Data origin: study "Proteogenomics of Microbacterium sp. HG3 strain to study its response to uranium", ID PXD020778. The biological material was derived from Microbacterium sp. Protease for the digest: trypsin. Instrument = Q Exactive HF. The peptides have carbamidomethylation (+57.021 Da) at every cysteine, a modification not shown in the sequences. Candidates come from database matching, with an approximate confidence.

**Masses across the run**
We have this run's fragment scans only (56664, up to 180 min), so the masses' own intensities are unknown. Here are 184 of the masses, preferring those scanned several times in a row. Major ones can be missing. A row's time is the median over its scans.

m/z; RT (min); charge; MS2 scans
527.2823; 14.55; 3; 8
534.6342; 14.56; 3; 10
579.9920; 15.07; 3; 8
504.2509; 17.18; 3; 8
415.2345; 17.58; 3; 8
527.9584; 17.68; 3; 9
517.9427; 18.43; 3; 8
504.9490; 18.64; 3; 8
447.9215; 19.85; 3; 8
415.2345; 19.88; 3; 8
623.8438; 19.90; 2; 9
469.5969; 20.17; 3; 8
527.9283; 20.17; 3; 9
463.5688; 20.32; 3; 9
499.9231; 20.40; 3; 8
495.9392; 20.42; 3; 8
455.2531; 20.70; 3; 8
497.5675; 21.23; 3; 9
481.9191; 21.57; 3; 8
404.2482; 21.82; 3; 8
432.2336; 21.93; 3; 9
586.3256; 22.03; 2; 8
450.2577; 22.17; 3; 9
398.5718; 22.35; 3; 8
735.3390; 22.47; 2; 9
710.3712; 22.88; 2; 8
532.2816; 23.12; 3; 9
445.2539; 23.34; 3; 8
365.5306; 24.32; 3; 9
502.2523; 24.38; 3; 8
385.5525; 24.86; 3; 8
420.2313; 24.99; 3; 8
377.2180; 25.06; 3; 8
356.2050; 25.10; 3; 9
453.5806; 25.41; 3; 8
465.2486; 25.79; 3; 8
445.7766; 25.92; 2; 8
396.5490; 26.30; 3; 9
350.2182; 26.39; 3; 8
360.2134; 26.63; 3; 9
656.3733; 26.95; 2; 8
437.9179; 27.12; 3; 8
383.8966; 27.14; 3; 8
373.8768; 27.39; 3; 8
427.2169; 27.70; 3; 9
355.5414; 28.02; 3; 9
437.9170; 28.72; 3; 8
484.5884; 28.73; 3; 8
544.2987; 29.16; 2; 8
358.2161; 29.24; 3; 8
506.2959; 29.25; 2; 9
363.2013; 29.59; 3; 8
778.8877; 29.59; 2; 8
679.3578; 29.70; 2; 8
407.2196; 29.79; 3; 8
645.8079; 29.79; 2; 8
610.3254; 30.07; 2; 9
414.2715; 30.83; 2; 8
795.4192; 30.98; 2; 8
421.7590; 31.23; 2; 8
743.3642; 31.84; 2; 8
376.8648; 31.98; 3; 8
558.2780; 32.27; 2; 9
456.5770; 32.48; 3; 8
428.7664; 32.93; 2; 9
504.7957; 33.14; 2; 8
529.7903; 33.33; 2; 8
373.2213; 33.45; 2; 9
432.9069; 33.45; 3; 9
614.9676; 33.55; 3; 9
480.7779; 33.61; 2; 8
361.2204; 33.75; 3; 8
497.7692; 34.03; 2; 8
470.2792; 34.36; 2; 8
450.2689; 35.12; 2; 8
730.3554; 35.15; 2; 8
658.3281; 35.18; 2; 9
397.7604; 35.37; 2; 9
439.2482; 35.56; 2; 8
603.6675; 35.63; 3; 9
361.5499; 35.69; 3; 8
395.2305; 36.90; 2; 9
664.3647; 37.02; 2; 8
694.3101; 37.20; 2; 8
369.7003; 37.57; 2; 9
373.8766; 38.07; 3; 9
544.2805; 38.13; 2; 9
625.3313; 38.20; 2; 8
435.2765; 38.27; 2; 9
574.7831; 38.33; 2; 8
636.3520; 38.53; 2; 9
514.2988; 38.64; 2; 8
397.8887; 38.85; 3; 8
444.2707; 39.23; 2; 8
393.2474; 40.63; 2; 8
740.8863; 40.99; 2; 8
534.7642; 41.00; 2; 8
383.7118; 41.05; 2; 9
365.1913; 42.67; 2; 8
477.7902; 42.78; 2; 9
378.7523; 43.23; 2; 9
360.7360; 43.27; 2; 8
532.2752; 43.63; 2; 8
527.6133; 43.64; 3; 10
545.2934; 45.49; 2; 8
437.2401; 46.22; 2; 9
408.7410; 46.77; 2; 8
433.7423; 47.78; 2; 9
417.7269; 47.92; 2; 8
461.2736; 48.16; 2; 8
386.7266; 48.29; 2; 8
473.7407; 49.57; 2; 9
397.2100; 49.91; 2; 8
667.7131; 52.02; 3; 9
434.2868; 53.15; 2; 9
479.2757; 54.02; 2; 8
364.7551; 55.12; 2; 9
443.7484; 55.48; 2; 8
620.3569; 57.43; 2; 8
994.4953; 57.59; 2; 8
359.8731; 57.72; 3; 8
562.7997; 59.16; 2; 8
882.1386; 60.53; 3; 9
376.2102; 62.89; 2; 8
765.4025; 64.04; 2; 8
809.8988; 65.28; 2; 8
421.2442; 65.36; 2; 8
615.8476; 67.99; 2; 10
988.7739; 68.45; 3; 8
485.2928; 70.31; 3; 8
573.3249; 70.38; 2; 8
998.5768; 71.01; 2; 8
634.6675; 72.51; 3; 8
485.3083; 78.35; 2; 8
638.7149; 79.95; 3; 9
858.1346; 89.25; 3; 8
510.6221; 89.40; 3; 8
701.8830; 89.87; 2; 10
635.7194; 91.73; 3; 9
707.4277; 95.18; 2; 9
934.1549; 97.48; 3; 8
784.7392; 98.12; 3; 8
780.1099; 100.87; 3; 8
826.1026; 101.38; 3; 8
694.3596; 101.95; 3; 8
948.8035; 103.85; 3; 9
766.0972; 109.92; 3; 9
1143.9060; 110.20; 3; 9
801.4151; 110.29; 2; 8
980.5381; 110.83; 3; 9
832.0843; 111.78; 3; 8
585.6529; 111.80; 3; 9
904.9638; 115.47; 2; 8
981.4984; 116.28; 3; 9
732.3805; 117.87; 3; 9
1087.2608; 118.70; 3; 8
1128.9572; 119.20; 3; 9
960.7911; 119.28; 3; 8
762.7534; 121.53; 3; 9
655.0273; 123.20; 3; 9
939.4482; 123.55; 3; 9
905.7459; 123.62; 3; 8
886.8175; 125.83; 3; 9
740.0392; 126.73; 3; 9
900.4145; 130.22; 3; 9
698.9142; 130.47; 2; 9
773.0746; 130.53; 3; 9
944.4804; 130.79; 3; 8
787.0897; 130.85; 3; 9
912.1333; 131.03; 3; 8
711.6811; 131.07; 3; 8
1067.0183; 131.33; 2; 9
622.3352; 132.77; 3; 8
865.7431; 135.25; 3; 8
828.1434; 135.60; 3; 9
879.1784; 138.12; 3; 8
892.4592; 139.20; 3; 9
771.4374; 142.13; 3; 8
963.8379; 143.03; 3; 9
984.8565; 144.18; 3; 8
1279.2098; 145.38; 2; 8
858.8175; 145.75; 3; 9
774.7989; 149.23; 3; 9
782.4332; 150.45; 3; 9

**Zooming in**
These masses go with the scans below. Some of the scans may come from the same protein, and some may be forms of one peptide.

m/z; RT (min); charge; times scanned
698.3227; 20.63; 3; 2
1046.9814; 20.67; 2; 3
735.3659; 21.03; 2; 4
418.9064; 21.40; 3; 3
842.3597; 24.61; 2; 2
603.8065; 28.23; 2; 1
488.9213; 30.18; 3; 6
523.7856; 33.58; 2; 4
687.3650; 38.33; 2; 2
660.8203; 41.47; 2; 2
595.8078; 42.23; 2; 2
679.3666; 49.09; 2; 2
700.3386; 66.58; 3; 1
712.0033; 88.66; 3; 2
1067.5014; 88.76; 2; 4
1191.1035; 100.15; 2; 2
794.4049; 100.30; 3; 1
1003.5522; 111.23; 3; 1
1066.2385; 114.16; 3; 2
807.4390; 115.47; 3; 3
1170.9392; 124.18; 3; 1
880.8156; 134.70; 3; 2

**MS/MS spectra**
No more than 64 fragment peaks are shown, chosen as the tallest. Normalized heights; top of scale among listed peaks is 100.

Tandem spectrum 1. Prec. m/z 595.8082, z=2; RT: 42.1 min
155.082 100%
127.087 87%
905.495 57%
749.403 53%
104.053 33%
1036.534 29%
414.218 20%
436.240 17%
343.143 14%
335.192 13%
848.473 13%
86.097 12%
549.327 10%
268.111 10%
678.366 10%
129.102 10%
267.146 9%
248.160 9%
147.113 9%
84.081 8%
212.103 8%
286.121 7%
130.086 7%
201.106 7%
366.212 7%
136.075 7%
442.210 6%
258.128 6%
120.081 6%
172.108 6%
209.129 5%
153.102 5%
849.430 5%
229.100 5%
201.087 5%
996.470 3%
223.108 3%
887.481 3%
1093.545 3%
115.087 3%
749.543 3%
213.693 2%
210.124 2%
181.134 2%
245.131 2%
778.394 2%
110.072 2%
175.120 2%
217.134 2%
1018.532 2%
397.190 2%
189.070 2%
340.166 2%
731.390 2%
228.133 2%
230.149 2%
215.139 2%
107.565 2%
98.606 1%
Fragment ions: y1 147.113, y2 248.160, y3 335.192, y4 436.240, y5 549.327, y6 678.366, y7 749.403, y8 848.473, y9 905.495, y10 1036.534, b2 155.082, b3 286.121, b4 343.143, b5 442.210, y1-H2O 129.102, y1-NH3 130.086, y2-H2O 230.149, y7-H2O 731.390, y9-H2O 887.481, y10-H2O 1018.532, b3-H2O 268.111, a2 127.087, a3 258.128, a5 414.218, internal MG 189.070, internal AE 201.087, internal PM-CO 201.106, internal LT 215.139, internal GVA 228.133, internal PM 229.100, immonium K-NH3 84.081, immonium L/I 86.097, immonium M 104.053
Possible sequences:
* GPMGVAELTSTK 99%

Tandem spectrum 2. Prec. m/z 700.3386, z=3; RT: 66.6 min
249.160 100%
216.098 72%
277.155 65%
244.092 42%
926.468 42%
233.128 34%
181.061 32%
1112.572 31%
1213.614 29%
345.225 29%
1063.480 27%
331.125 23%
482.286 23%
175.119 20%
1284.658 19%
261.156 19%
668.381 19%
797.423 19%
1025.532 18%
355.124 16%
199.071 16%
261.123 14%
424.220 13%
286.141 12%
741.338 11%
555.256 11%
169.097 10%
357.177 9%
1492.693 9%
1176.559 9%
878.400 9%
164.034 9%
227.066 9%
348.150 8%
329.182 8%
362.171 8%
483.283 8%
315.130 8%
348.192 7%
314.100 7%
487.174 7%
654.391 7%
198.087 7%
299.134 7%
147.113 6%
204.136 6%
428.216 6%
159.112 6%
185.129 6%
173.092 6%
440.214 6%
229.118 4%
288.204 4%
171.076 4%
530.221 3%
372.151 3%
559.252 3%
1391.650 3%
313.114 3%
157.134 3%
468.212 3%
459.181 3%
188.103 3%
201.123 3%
Fragment ions: y1 175.119, y2 288.204, y3 345.225, y4 482.286, y6 668.381, y7 797.423, y8 926.468, y9 1025.532, y10 1112.572, y11 1213.614, y12 1284.658, b2 216.098, b3 331.125, b4 459.181, b5 530.221, y4-NH3^2+ 233.128, b2-H2O 198.087, b2-NH3 199.071, b3-H2O 313.114, b3-NH3 314.100, a2 188.103, internal LA-CO 157.134, internal AT 173.092, internal LA 185.129, internal DL-CO 201.123, internal DL 229.118, internal QD 244.092, internal GDL 286.141, internal DQA 315.130, internal AGDL 357.177, internal QDQ 372.151
Possible sequences:
* SQDQAGDLATSVEESVHGIR 99%
Source protein: ABC transporter ATP-binding protein/permease (NMQ05_05535, A0ACD4B985, Microbacterium maritypicum)
Likely also present: YLAPYTGSAIGQHWMYGGK (3+), giving y1 147.113, y2 204.136, y3 261.156, b2 277.155, b3 348.192, y4 424.220, y5 555.256, y6 741.338, y7 878.400, y9 1063.480, y10 1176.559, y13 1391.650, y14 1492.693

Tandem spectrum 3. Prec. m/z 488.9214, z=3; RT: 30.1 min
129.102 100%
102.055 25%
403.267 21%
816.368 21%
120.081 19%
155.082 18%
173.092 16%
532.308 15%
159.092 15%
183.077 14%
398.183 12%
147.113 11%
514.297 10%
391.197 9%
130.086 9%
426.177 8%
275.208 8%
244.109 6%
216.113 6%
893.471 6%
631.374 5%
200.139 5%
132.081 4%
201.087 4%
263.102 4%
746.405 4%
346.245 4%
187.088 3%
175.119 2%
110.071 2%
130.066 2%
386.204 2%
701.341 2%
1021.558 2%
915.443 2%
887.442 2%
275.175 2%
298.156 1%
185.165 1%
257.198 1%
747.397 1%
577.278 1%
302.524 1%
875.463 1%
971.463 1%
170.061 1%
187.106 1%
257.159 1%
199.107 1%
Fragment ions: y1 147.113, y2 275.208, y3 346.245, y4 403.267, y5 532.308, y6 631.374, y7 746.405, y8 893.471, y9 1021.558, b2 201.087, y1-H2O 129.102, y1-NH3 130.086, y2-H2O 257.198, y5-H2O 514.297, y8-H2O 875.463, b2-H2O 183.077, b4-H2O 426.177, b6-H2O 701.341, b7-H2O 816.368, b8-H2O 915.443, a1 102.055, a2 173.092, internal AK 200.139, internal GW-CO 216.113, internal GW 244.109, internal GAK 257.159, internal FD 263.102, internal EGAK 386.204, internal KFD 391.197, internal WKFD 577.278, immonium F 120.081, immonium W 159.092
Possible sequences:
* EAGWKFDVEGAKK 99%

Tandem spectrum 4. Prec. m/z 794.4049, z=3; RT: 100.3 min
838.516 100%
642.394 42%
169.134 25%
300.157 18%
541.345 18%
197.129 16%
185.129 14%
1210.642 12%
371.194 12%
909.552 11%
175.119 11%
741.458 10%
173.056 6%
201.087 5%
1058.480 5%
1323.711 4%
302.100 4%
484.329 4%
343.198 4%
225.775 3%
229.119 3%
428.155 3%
Fragment ions: y1 175.119, y4 484.329, y5 541.345, y6 642.394, y7 741.458, y8 838.516, y9 909.552, y12 1210.642, b2 185.129, b3 300.157, b4 371.194, b10 1058.480, a4 343.198, internal PV-CO 169.134, internal DG 173.056, internal PV 197.129, internal EA 201.087, internal LD 229.119, internal GDE 302.100
Possible sequences:
* ALDALDGSWEIGDEAPVTGPIVR 99%

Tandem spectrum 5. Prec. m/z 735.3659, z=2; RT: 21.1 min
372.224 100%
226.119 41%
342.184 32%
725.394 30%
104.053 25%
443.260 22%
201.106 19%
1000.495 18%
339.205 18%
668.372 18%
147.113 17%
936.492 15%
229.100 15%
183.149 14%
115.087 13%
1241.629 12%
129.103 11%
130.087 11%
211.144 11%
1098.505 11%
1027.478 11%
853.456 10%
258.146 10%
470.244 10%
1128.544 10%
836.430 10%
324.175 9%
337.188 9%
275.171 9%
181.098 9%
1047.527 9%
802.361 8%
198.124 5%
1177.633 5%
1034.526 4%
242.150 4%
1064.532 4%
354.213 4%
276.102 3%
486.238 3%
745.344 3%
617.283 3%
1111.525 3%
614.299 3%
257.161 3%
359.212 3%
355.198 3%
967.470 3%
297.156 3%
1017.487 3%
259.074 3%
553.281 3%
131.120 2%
Fragment ions: y1 147.113, y2 275.171, y3 372.224, y4 443.260, y6 668.372, y7 725.394, y8 853.456, y9 1000.495, y10 1128.544, y11 1241.629, b2 229.100, b3 342.184, b4 470.244, b5 617.283, b6 745.344, b7 802.361, b9 1027.478, b10 1098.505, y1-H2O 129.103, y1-NH3 130.087, y2-H2O 257.161, y2-NH3 258.146, y3-H2O 354.213, y3-NH3 355.198, y8-NH3 836.430, y9-CH4SO 936.492, y10-NH3 1111.525, y11-CH4SO 1177.633, b3-H2O 324.175, b5-CH4SO 553.281, a2 201.106, internal PL-CO 183.149, internal PQ-CO 198.124, internal PL 211.144, internal PQ 226.119, internal LQ 242.150, internal QM[+15.9949] 276.102, internal PQA 297.156, internal PLQ 339.205, internal PLQM[+15.9949] 486.238, internal PLQM[+15.9949]Q 614.299, immonium M 104.053
Possible sequences:
* MPLQM[+15.9949]QGPQAPQK 99%
Source protein: Cytochrome bc1 complex cytochrome c subunit (PWF71_06585, A0AAJ5VDQ2, Microbacterium maritypicum)

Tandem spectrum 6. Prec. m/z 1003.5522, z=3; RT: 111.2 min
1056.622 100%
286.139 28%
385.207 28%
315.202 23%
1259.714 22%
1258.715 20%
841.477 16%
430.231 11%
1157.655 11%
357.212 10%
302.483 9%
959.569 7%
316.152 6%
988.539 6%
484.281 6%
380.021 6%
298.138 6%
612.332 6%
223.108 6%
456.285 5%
Fragment ions: none made
Possible sequences: unidentified

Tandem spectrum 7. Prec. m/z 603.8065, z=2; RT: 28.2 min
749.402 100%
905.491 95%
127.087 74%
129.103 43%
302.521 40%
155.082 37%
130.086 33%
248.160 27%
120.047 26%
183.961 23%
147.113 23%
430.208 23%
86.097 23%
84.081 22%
Against scan 1, the neutral mass is about 16.00 Da heavier. Shared peaks include scan 1's b2, y1, y2, y7 and y9.
Fragment ions: y1 147.113, y2 248.160, y7 749.402, y9 905.491, b2 155.082, y1-H2O 129.103, y1-NH3 130.086, a2 127.087, immonium K-NH3 84.081, immonium L/I 86.097
Possible sequences:
* GPM[+15.9949]GVAELTSTK 90%

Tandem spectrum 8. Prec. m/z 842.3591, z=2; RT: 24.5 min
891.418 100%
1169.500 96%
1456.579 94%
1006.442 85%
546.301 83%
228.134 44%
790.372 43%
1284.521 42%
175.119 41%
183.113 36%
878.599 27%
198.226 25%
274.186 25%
Fragment ions: y1 175.119, y2 274.186, y5 546.301, y7 790.372, y8 891.418, y9 1006.442, y10 1169.500, y11 1284.521, y13 1456.579, b2 228.134
Possible sequences:
* INGDDYDTEDGTNVR 99%

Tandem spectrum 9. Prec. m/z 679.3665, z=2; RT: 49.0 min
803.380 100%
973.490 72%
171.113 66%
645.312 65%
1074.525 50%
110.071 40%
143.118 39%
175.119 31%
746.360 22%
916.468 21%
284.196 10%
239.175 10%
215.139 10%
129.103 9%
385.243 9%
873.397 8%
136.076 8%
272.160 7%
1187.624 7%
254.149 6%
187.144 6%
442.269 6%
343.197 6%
Fragment ions: y1 175.119, y5 645.312, y6 746.360, y7 803.380, y8 916.468, y9 973.490, y10 1074.525, y11 1187.624, b2 171.113, b3 284.196, b4 385.243, b5 442.269, a2 143.118, internal LT-CO 187.144, internal LT 215.139, internal LTG-H2O 254.149, internal LTG 272.160, internal ALTG 343.197
Possible sequences:
* VALTGLGTPNQMR 99%

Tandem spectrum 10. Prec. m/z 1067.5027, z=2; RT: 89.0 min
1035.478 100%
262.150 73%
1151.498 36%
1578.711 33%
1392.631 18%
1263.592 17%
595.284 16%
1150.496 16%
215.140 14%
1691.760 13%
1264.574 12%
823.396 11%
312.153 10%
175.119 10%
Fragment ions: y1 175.119, y2 262.150, y5 595.284, y7 823.396, y9 1035.478, y10 1150.496, y11 1263.592, y15 1691.760, b3-H2O 312.153, a2 215.140
Possible sequences:
* EISLNGEQLDPDEVFADSR 90%

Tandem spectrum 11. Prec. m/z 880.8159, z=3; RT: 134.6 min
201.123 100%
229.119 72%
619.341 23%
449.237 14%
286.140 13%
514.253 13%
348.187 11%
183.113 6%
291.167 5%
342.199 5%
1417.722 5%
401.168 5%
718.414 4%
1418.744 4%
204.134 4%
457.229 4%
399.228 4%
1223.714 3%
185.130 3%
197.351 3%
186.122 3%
Fragment ions: y2 204.134, y3 291.167, y4 348.187, y5 449.237, y7 619.341, y8 718.414, y15 1417.722, b2 229.119, b3 342.199, b4 457.229, b5 514.253, b11 1223.714, y2-H2O 186.122, a2 201.123, internal AL 185.130, internal LDG 286.140, internal DGID 401.168
Possible sequences:
* DLLDGIDLVLRPGETMALVGLTGSGK 90%
Source protein: ABC transporter ATP-binding protein/permease (NMQ05_05535, A0ACD4B985, Microbacterium maritypicum)

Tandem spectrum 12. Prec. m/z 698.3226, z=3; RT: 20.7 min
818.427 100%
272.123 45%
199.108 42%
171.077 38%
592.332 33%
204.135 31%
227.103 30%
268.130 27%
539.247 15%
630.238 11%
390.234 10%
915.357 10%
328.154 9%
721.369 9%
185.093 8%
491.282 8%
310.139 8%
Fragment ions: y2 204.135, y4 390.234, y5 491.282, y6 592.332, y7 721.369, y8 818.427, b2-H2O 171.077, b3-H2O 272.123, internal SP 185.093, internal TP 199.108, internal PE 227.103, internal PSTNDD 630.238
Possible sequences:
* STTPTSPSTNDDAPETTSVGK 90%

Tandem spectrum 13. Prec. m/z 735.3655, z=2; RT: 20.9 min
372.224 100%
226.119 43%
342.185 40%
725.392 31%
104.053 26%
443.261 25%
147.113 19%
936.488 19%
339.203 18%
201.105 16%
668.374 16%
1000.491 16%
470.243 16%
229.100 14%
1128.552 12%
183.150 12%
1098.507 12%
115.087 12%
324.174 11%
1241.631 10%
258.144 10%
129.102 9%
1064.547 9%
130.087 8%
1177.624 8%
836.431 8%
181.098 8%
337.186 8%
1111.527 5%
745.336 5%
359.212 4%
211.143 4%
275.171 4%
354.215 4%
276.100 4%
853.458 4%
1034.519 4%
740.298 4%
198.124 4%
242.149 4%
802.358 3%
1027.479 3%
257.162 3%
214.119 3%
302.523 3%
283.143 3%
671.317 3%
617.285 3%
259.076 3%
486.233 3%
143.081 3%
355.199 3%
Same precursor as scan 5 and at about the same time. The peaks in common include scan 5's y3, y4, y6, y7, y8, y9, y10 and y11.
Fragment ions: y1 147.113, y2 275.171, y3 372.224, y4 443.261, y6 668.374, y7 725.392, y8 853.458, y9 1000.491, y10 1128.552, y11 1241.631, b2 229.100, b3 342.185, b4 470.243, b6 745.336, b7 802.358, b9 1027.479, b10 1098.507, y1-H2O 129.102, y1-NH3 130.087, y2-H2O 257.162, y2-NH3 258.144, y3-H2O 354.215, y3-NH3 355.199, y8-NH3 836.431, y9-CH4SO 936.488, y10-CH4SO 1064.547, y10-NH3 1111.527, b3-H2O 324.174, a2 201.105, internal PL-CO 183.150, internal PQ-CO 198.124, internal PL 211.143, internal PQ 226.119, internal LQ 242.149, internal QM[+15.9949] 276.100, internal PLQ 339.203, internal PLQM[+15.9949]QG 671.317, immonium M 104.053
Possible sequences:
* MPLQM[+15.9949]QGPQAPQK 98%
Source protein: Cytochrome bc1 complex cytochrome c subunit (PWF71_06585, A0AAJ5VDQ2, Microbacterium maritypicum)

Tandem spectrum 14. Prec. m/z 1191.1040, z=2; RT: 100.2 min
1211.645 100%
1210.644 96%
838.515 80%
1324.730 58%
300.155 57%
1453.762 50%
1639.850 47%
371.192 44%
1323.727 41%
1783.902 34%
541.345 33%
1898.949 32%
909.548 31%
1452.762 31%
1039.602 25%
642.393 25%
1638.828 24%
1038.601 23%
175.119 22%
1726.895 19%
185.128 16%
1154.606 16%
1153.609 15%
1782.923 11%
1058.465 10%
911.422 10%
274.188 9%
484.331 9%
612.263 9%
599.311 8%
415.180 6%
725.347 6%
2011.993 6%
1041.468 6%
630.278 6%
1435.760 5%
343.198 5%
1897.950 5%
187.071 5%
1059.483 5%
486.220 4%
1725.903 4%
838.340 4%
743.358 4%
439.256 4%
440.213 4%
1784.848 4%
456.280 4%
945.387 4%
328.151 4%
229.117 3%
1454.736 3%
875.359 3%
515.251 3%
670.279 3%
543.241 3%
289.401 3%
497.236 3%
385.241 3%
Same neutral mass as scan 4, in a different charge state and at about the same time. The peaks in common include that scan's b10, y1, y4, y5, y6, y8, y9 and y12.
Fragment ions: y1 175.119, y2 274.188, y4 484.331, y5 541.345, y6 642.393, y8 838.515, y9 909.548, y10 1038.601, y11 1153.609, y12 1210.644, y13 1323.727, y14 1452.762, y15 1638.828, y16 1725.903, y17 1782.923, y18 1897.950, b2 185.128, b3 300.155, b4 371.192, b6 599.311, b8 743.358, b10 1058.465, y14-NH3 1435.760, b8-H2O 725.347, b9-H2O 911.422, a4 343.198, internal DA 187.071, internal LD 229.117, internal DALD 415.180, y10 iso1 1039.602, y11 iso1 1154.606, y12 iso1 1211.645, y13 iso1 1324.730, y14 iso1 1453.762
Possible sequences:
* ALDALDGSWEIGDEAPVTGPIVR 99%

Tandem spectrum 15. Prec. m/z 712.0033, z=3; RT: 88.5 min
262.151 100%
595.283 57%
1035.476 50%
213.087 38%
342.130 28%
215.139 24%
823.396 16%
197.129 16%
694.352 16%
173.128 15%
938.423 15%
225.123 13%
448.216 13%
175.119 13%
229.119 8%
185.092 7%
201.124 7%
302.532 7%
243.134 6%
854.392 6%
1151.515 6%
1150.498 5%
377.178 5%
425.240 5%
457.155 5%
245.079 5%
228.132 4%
The same neutral mass as scan 10, in a different charge state and at about the same time. Recurring here: that scan's y1, y2, y5, y7, y9 and y10.
Fragment ions: y1 175.119, y2 262.151, y3 377.178, y4 448.216, y5 595.283, y6 694.352, y7 823.396, y8 938.423, y9 1035.476, y10 1150.498, b2 243.134, b2-H2O 225.123, b4-H2O 425.240, b8-NH3 854.392, a2 215.139, internal IS-CO 173.128, internal DP-CO 185.092, internal IS 201.124, internal DP 213.087, internal LN 228.132, internal LD 229.119, internal DE 245.079, internal PDE 342.130, internal DPDE 457.155
Possible sequences:
* EISLNGEQLDPDEVFADSR 99%

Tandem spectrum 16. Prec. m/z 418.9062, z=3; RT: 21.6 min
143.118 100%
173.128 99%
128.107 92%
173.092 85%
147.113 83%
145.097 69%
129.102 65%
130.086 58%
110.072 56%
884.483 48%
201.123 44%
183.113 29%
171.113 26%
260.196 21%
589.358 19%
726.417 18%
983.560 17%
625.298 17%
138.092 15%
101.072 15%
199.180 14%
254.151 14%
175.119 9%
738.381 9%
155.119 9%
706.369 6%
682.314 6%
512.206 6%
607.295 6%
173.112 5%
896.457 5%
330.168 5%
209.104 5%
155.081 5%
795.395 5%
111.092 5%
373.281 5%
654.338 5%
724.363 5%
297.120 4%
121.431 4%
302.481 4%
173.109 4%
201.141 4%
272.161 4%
Fragment ions: y1 147.113, y2 260.196, y3 373.281, y5 589.358, y6 726.417, y8 884.483, y9 983.560, b2 201.123, b3 272.161, y1-H2O 129.102, y1-NH3 130.086, b2-H2O 183.113, b3-H2O 254.151, a2 173.128, internal AV-CO 143.118, internal TA-CO 145.097, internal TA-H2O 155.081, internal AV 171.113, internal TA 173.092, internal SEL 330.168, immonium H 110.072
Possible sequences:
* VTAVGTHSELLK 99%
Source protein: ABC transporter ATP-binding protein/permease (NMQ05_05535, A0ACD4B985, Microbacterium maritypicum)

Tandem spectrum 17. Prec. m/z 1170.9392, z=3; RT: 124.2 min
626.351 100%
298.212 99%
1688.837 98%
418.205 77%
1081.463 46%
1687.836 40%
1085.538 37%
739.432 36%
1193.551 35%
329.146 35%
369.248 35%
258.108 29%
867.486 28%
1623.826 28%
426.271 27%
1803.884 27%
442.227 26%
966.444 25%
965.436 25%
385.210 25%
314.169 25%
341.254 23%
Fragment ions: y4 418.205, y9 965.436, y11 1193.551, y16 1687.836, b3 298.212, b4 369.248, b6 626.351, b7 739.432, b9 867.486, y16-CH4SO 1623.826, a4 341.254, internal EQ 258.108, internal LAE 314.169, internal AEQ 329.146, internal ALAE 385.210, internal LAEQ 442.227, y9 iso1 966.444
Possible sequences:
* LALAEQIGAIAIDDSKVDPVQAVLDETM[+15.9949]GLGADR 90%

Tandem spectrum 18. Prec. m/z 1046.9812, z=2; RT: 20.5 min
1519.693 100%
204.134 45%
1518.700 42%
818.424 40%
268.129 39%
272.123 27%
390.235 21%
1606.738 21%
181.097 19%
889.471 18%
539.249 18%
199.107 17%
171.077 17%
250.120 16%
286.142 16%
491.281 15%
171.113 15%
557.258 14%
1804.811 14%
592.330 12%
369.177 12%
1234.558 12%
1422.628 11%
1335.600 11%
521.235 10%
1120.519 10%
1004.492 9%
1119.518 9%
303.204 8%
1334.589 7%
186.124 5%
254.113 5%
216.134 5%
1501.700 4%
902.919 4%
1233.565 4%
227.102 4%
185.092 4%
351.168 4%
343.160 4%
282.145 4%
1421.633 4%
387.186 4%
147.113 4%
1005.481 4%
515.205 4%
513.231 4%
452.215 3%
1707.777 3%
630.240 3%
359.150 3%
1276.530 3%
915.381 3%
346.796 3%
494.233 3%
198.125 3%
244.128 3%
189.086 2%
Same neutral mass as scan 12, in a different charge state and at about the same time. Shared peaks include scan 12's y2, y4, y5, y6 and y8.
Fragment ions: y1 147.113, y2 204.134, y3 303.204, y4 390.235, y5 491.281, y6 592.330, y8 818.424, y9 889.471, y10 1004.492, y11 1119.518, y12 1233.565, y13 1334.589, y14 1421.633, y15 1518.700, b2 189.086, b4 387.186, y2-H2O 186.124, y10-NH3^2+ 494.233, b2-H2O 171.077, b3-H2O 272.123, b4-H2O 369.177, b6-H2O 557.258, internal TP-CO 171.113, internal TP-H2O 181.097, internal SP 185.092, internal TP 199.107, internal PE 227.102, internal SVG 244.128, internal PTS-H2O 268.129, internal PTS 286.142, internal PSTNDD 630.240, y11 iso1 1120.519, y13 iso1 1335.600
Possible sequences:
* STTPTSPSTNDDAPETTSVGK 99%

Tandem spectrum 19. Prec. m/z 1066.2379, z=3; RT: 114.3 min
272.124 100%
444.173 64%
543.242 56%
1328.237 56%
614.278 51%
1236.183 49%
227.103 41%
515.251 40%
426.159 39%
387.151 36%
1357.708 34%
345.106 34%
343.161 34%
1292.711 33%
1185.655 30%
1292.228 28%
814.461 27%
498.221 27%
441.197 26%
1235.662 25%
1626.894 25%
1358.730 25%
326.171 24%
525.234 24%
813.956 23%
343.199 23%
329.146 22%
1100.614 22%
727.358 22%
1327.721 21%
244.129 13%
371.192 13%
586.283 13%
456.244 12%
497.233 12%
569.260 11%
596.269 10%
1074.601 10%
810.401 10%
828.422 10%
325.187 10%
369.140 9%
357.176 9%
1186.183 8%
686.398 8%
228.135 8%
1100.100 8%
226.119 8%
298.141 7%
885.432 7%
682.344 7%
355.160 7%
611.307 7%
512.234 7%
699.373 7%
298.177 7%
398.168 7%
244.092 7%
Fragment ions: y6 686.398, y10 1074.601, y13 1357.708, y15 1626.894, y15^2+ 813.956, y21^2+ 1100.100, y24^2+ 1235.662, y25^2+ 1292.228, y26^2+ 1327.721, b3 272.124, b4 387.151, b5 444.173, b6 543.242, b7 614.278, b8 727.358, b9 828.422, b10 885.432, y11-H2O 1185.655, b4-H2O 369.140, b5-H2O 426.159, b6-H2O 525.234, b7-H2O 596.269, b9-H2O 810.401, a3 244.129, a7 586.283, internal GVA 228.135, internal DGVA 343.161, internal ALTG 343.199, internal PGEA 355.160, internal VDGV 371.192, y15^2+ iso1 814.461
Possible sequences:
* GDVDGVALTGITLATADLRPGEAFVAIQGVNR 90%

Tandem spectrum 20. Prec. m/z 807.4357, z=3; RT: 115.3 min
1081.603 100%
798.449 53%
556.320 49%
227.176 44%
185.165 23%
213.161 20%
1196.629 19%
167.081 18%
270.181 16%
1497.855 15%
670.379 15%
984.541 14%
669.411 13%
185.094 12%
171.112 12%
Fragment ions: y5 556.320, y6 669.411, y7 798.449, y9 984.541, y10 1081.603, y11 1196.629, b2 213.161, b3 270.181, b7 670.379, a2 185.165, internal PS-H2O 167.081, internal LG 171.112, internal PS 185.094
Possible sequences:
* VLGLADTIVDNIDPSVELGNPIR 90%

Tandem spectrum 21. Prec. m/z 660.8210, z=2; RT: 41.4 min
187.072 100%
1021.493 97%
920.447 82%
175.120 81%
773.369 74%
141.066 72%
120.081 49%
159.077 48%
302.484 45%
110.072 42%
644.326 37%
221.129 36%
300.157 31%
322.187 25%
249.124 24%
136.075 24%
Fragment ions: y1 175.120, y2 322.187, y5 644.326, y6 773.369, y7 920.447, y8 1021.493, b2 187.072, b3 300.157, a2 159.077, internal TF-CO 221.129, internal TF 249.124, immonium H 110.072, immonium F 120.081
Possible sequences:
* GELTFENAHFR 99%
Source protein: a variant or close relative of ABC transporter ATP-binding protein/permease (NMQ05_05535, A0ACD4B985, Microbacterium maritypicum)

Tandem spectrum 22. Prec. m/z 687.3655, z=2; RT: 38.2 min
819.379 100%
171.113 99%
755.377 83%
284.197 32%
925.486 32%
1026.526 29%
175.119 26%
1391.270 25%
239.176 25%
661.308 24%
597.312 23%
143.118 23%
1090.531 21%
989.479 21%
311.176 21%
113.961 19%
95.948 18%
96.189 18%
Compared with scan 9, this peptide measures about 16.00 Da heavier. The peaks in common include that scan's b2, b3 and y1. Moved by the same mass: that scan's y5 to 661.308, y7 to 819.379, y9 to 989.479, y10 to 1090.531.
Fragment ions: y1 175.119, y5 661.308, y7 819.379, y9 989.479, y10 1090.531, b2 171.113, b3 284.197, y5-CH4SO 597.312, y7-CH4SO 755.377, y9-CH4SO 925.486, y10-CH4SO 1026.526, a2 143.118
Possible sequences:
* VALTGLGTPNQM[+15.9949]R 99%

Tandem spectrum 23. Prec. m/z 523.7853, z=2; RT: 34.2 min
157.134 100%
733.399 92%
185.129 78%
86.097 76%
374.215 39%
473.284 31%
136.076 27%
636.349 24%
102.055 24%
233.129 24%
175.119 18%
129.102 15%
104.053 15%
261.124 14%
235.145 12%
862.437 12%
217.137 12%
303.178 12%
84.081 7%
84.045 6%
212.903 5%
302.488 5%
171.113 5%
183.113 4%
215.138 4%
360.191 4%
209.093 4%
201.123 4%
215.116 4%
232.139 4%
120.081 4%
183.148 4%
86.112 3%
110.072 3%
Fragment ions: y1 175.119, y2 232.139, y3 303.178, y4 374.215, y5 473.284, y6 636.349, y7 733.399, y8 862.437, b2 185.129, y2-NH3 215.116, a2 157.134, internal VA 171.113, internal PY-CO 233.129, internal PY 261.124, internal PYV 360.191, immonium E-H2O 84.045, immonium L/I 86.097, immonium E 102.055, immonium Y 136.076
Possible sequences:
* ALEPYVAAGR 99%

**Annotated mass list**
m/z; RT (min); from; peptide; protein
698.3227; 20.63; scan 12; STTPTSPSTNDDAPETTSVGK; -
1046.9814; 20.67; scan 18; STTPTSPSTNDDAPETTSVGK; -
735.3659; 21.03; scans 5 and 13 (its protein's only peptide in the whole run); MPLQM[+15.9949]QGPQAPQK; Cytochrome bc1 complex cytochrome c subunit (A0AAJ5VDQ2) (rests on one peptide)
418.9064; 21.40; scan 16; VTAVGTHSELLK; ABC transporter ATP-binding protein/permease (A0ACD4B985)
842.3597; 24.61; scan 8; INGDDYDTEDGTNVR; -
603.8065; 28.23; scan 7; GPM[+15.9949]GVAELTSTK; -
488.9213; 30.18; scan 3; EAGWKFDVEGAKK; -
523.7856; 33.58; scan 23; ALEPYVAAGR; -
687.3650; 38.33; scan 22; VALTGLGTPNQM[+15.9949]R; -
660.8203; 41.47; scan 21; GELTFENAHFR; a variant or close relative of ABC transporter ATP-binding protein/permease (A0ACD4B985)
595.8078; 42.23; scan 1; GPMGVAELTSTK; -
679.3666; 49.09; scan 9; VALTGLGTPNQMR; -
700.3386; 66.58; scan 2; SQDQAGDLATSVEESVHGIR; ABC transporter ATP-binding protein/permease (A0ACD4B985)
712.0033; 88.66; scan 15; EISLNGEQLDPDEVFADSR; -
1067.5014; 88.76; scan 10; EISLNGEQLDPDEVFADSR; -
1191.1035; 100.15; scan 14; ALDALDGSWEIGDEAPVTGPIVR; -
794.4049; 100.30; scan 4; ALDALDGSWEIGDEAPVTGPIVR; -
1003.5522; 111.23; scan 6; no label; -
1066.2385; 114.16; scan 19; GDVDGVALTGITLATADLRPGEAFVAIQGVNR; -
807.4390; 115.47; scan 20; VLGLADTIVDNIDPSVELGNPIR; -
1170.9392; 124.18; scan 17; LALAEQIGAIAIDDSKVDPVQAVLDETM[+15.9949]GLGADR; -
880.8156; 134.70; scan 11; DLLDGIDLVLRPGETMALVGLTGSGK; ABC transporter ATP-binding protein/permease (A0ACD4B985)

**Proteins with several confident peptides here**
- Scans 2, 11, 16 and 21: 4 peptides of ABC transporter ATP-binding protein/permease (NMQ05_05535, A0ACD4B985, Microbacterium maritypicum) or of its close relatives.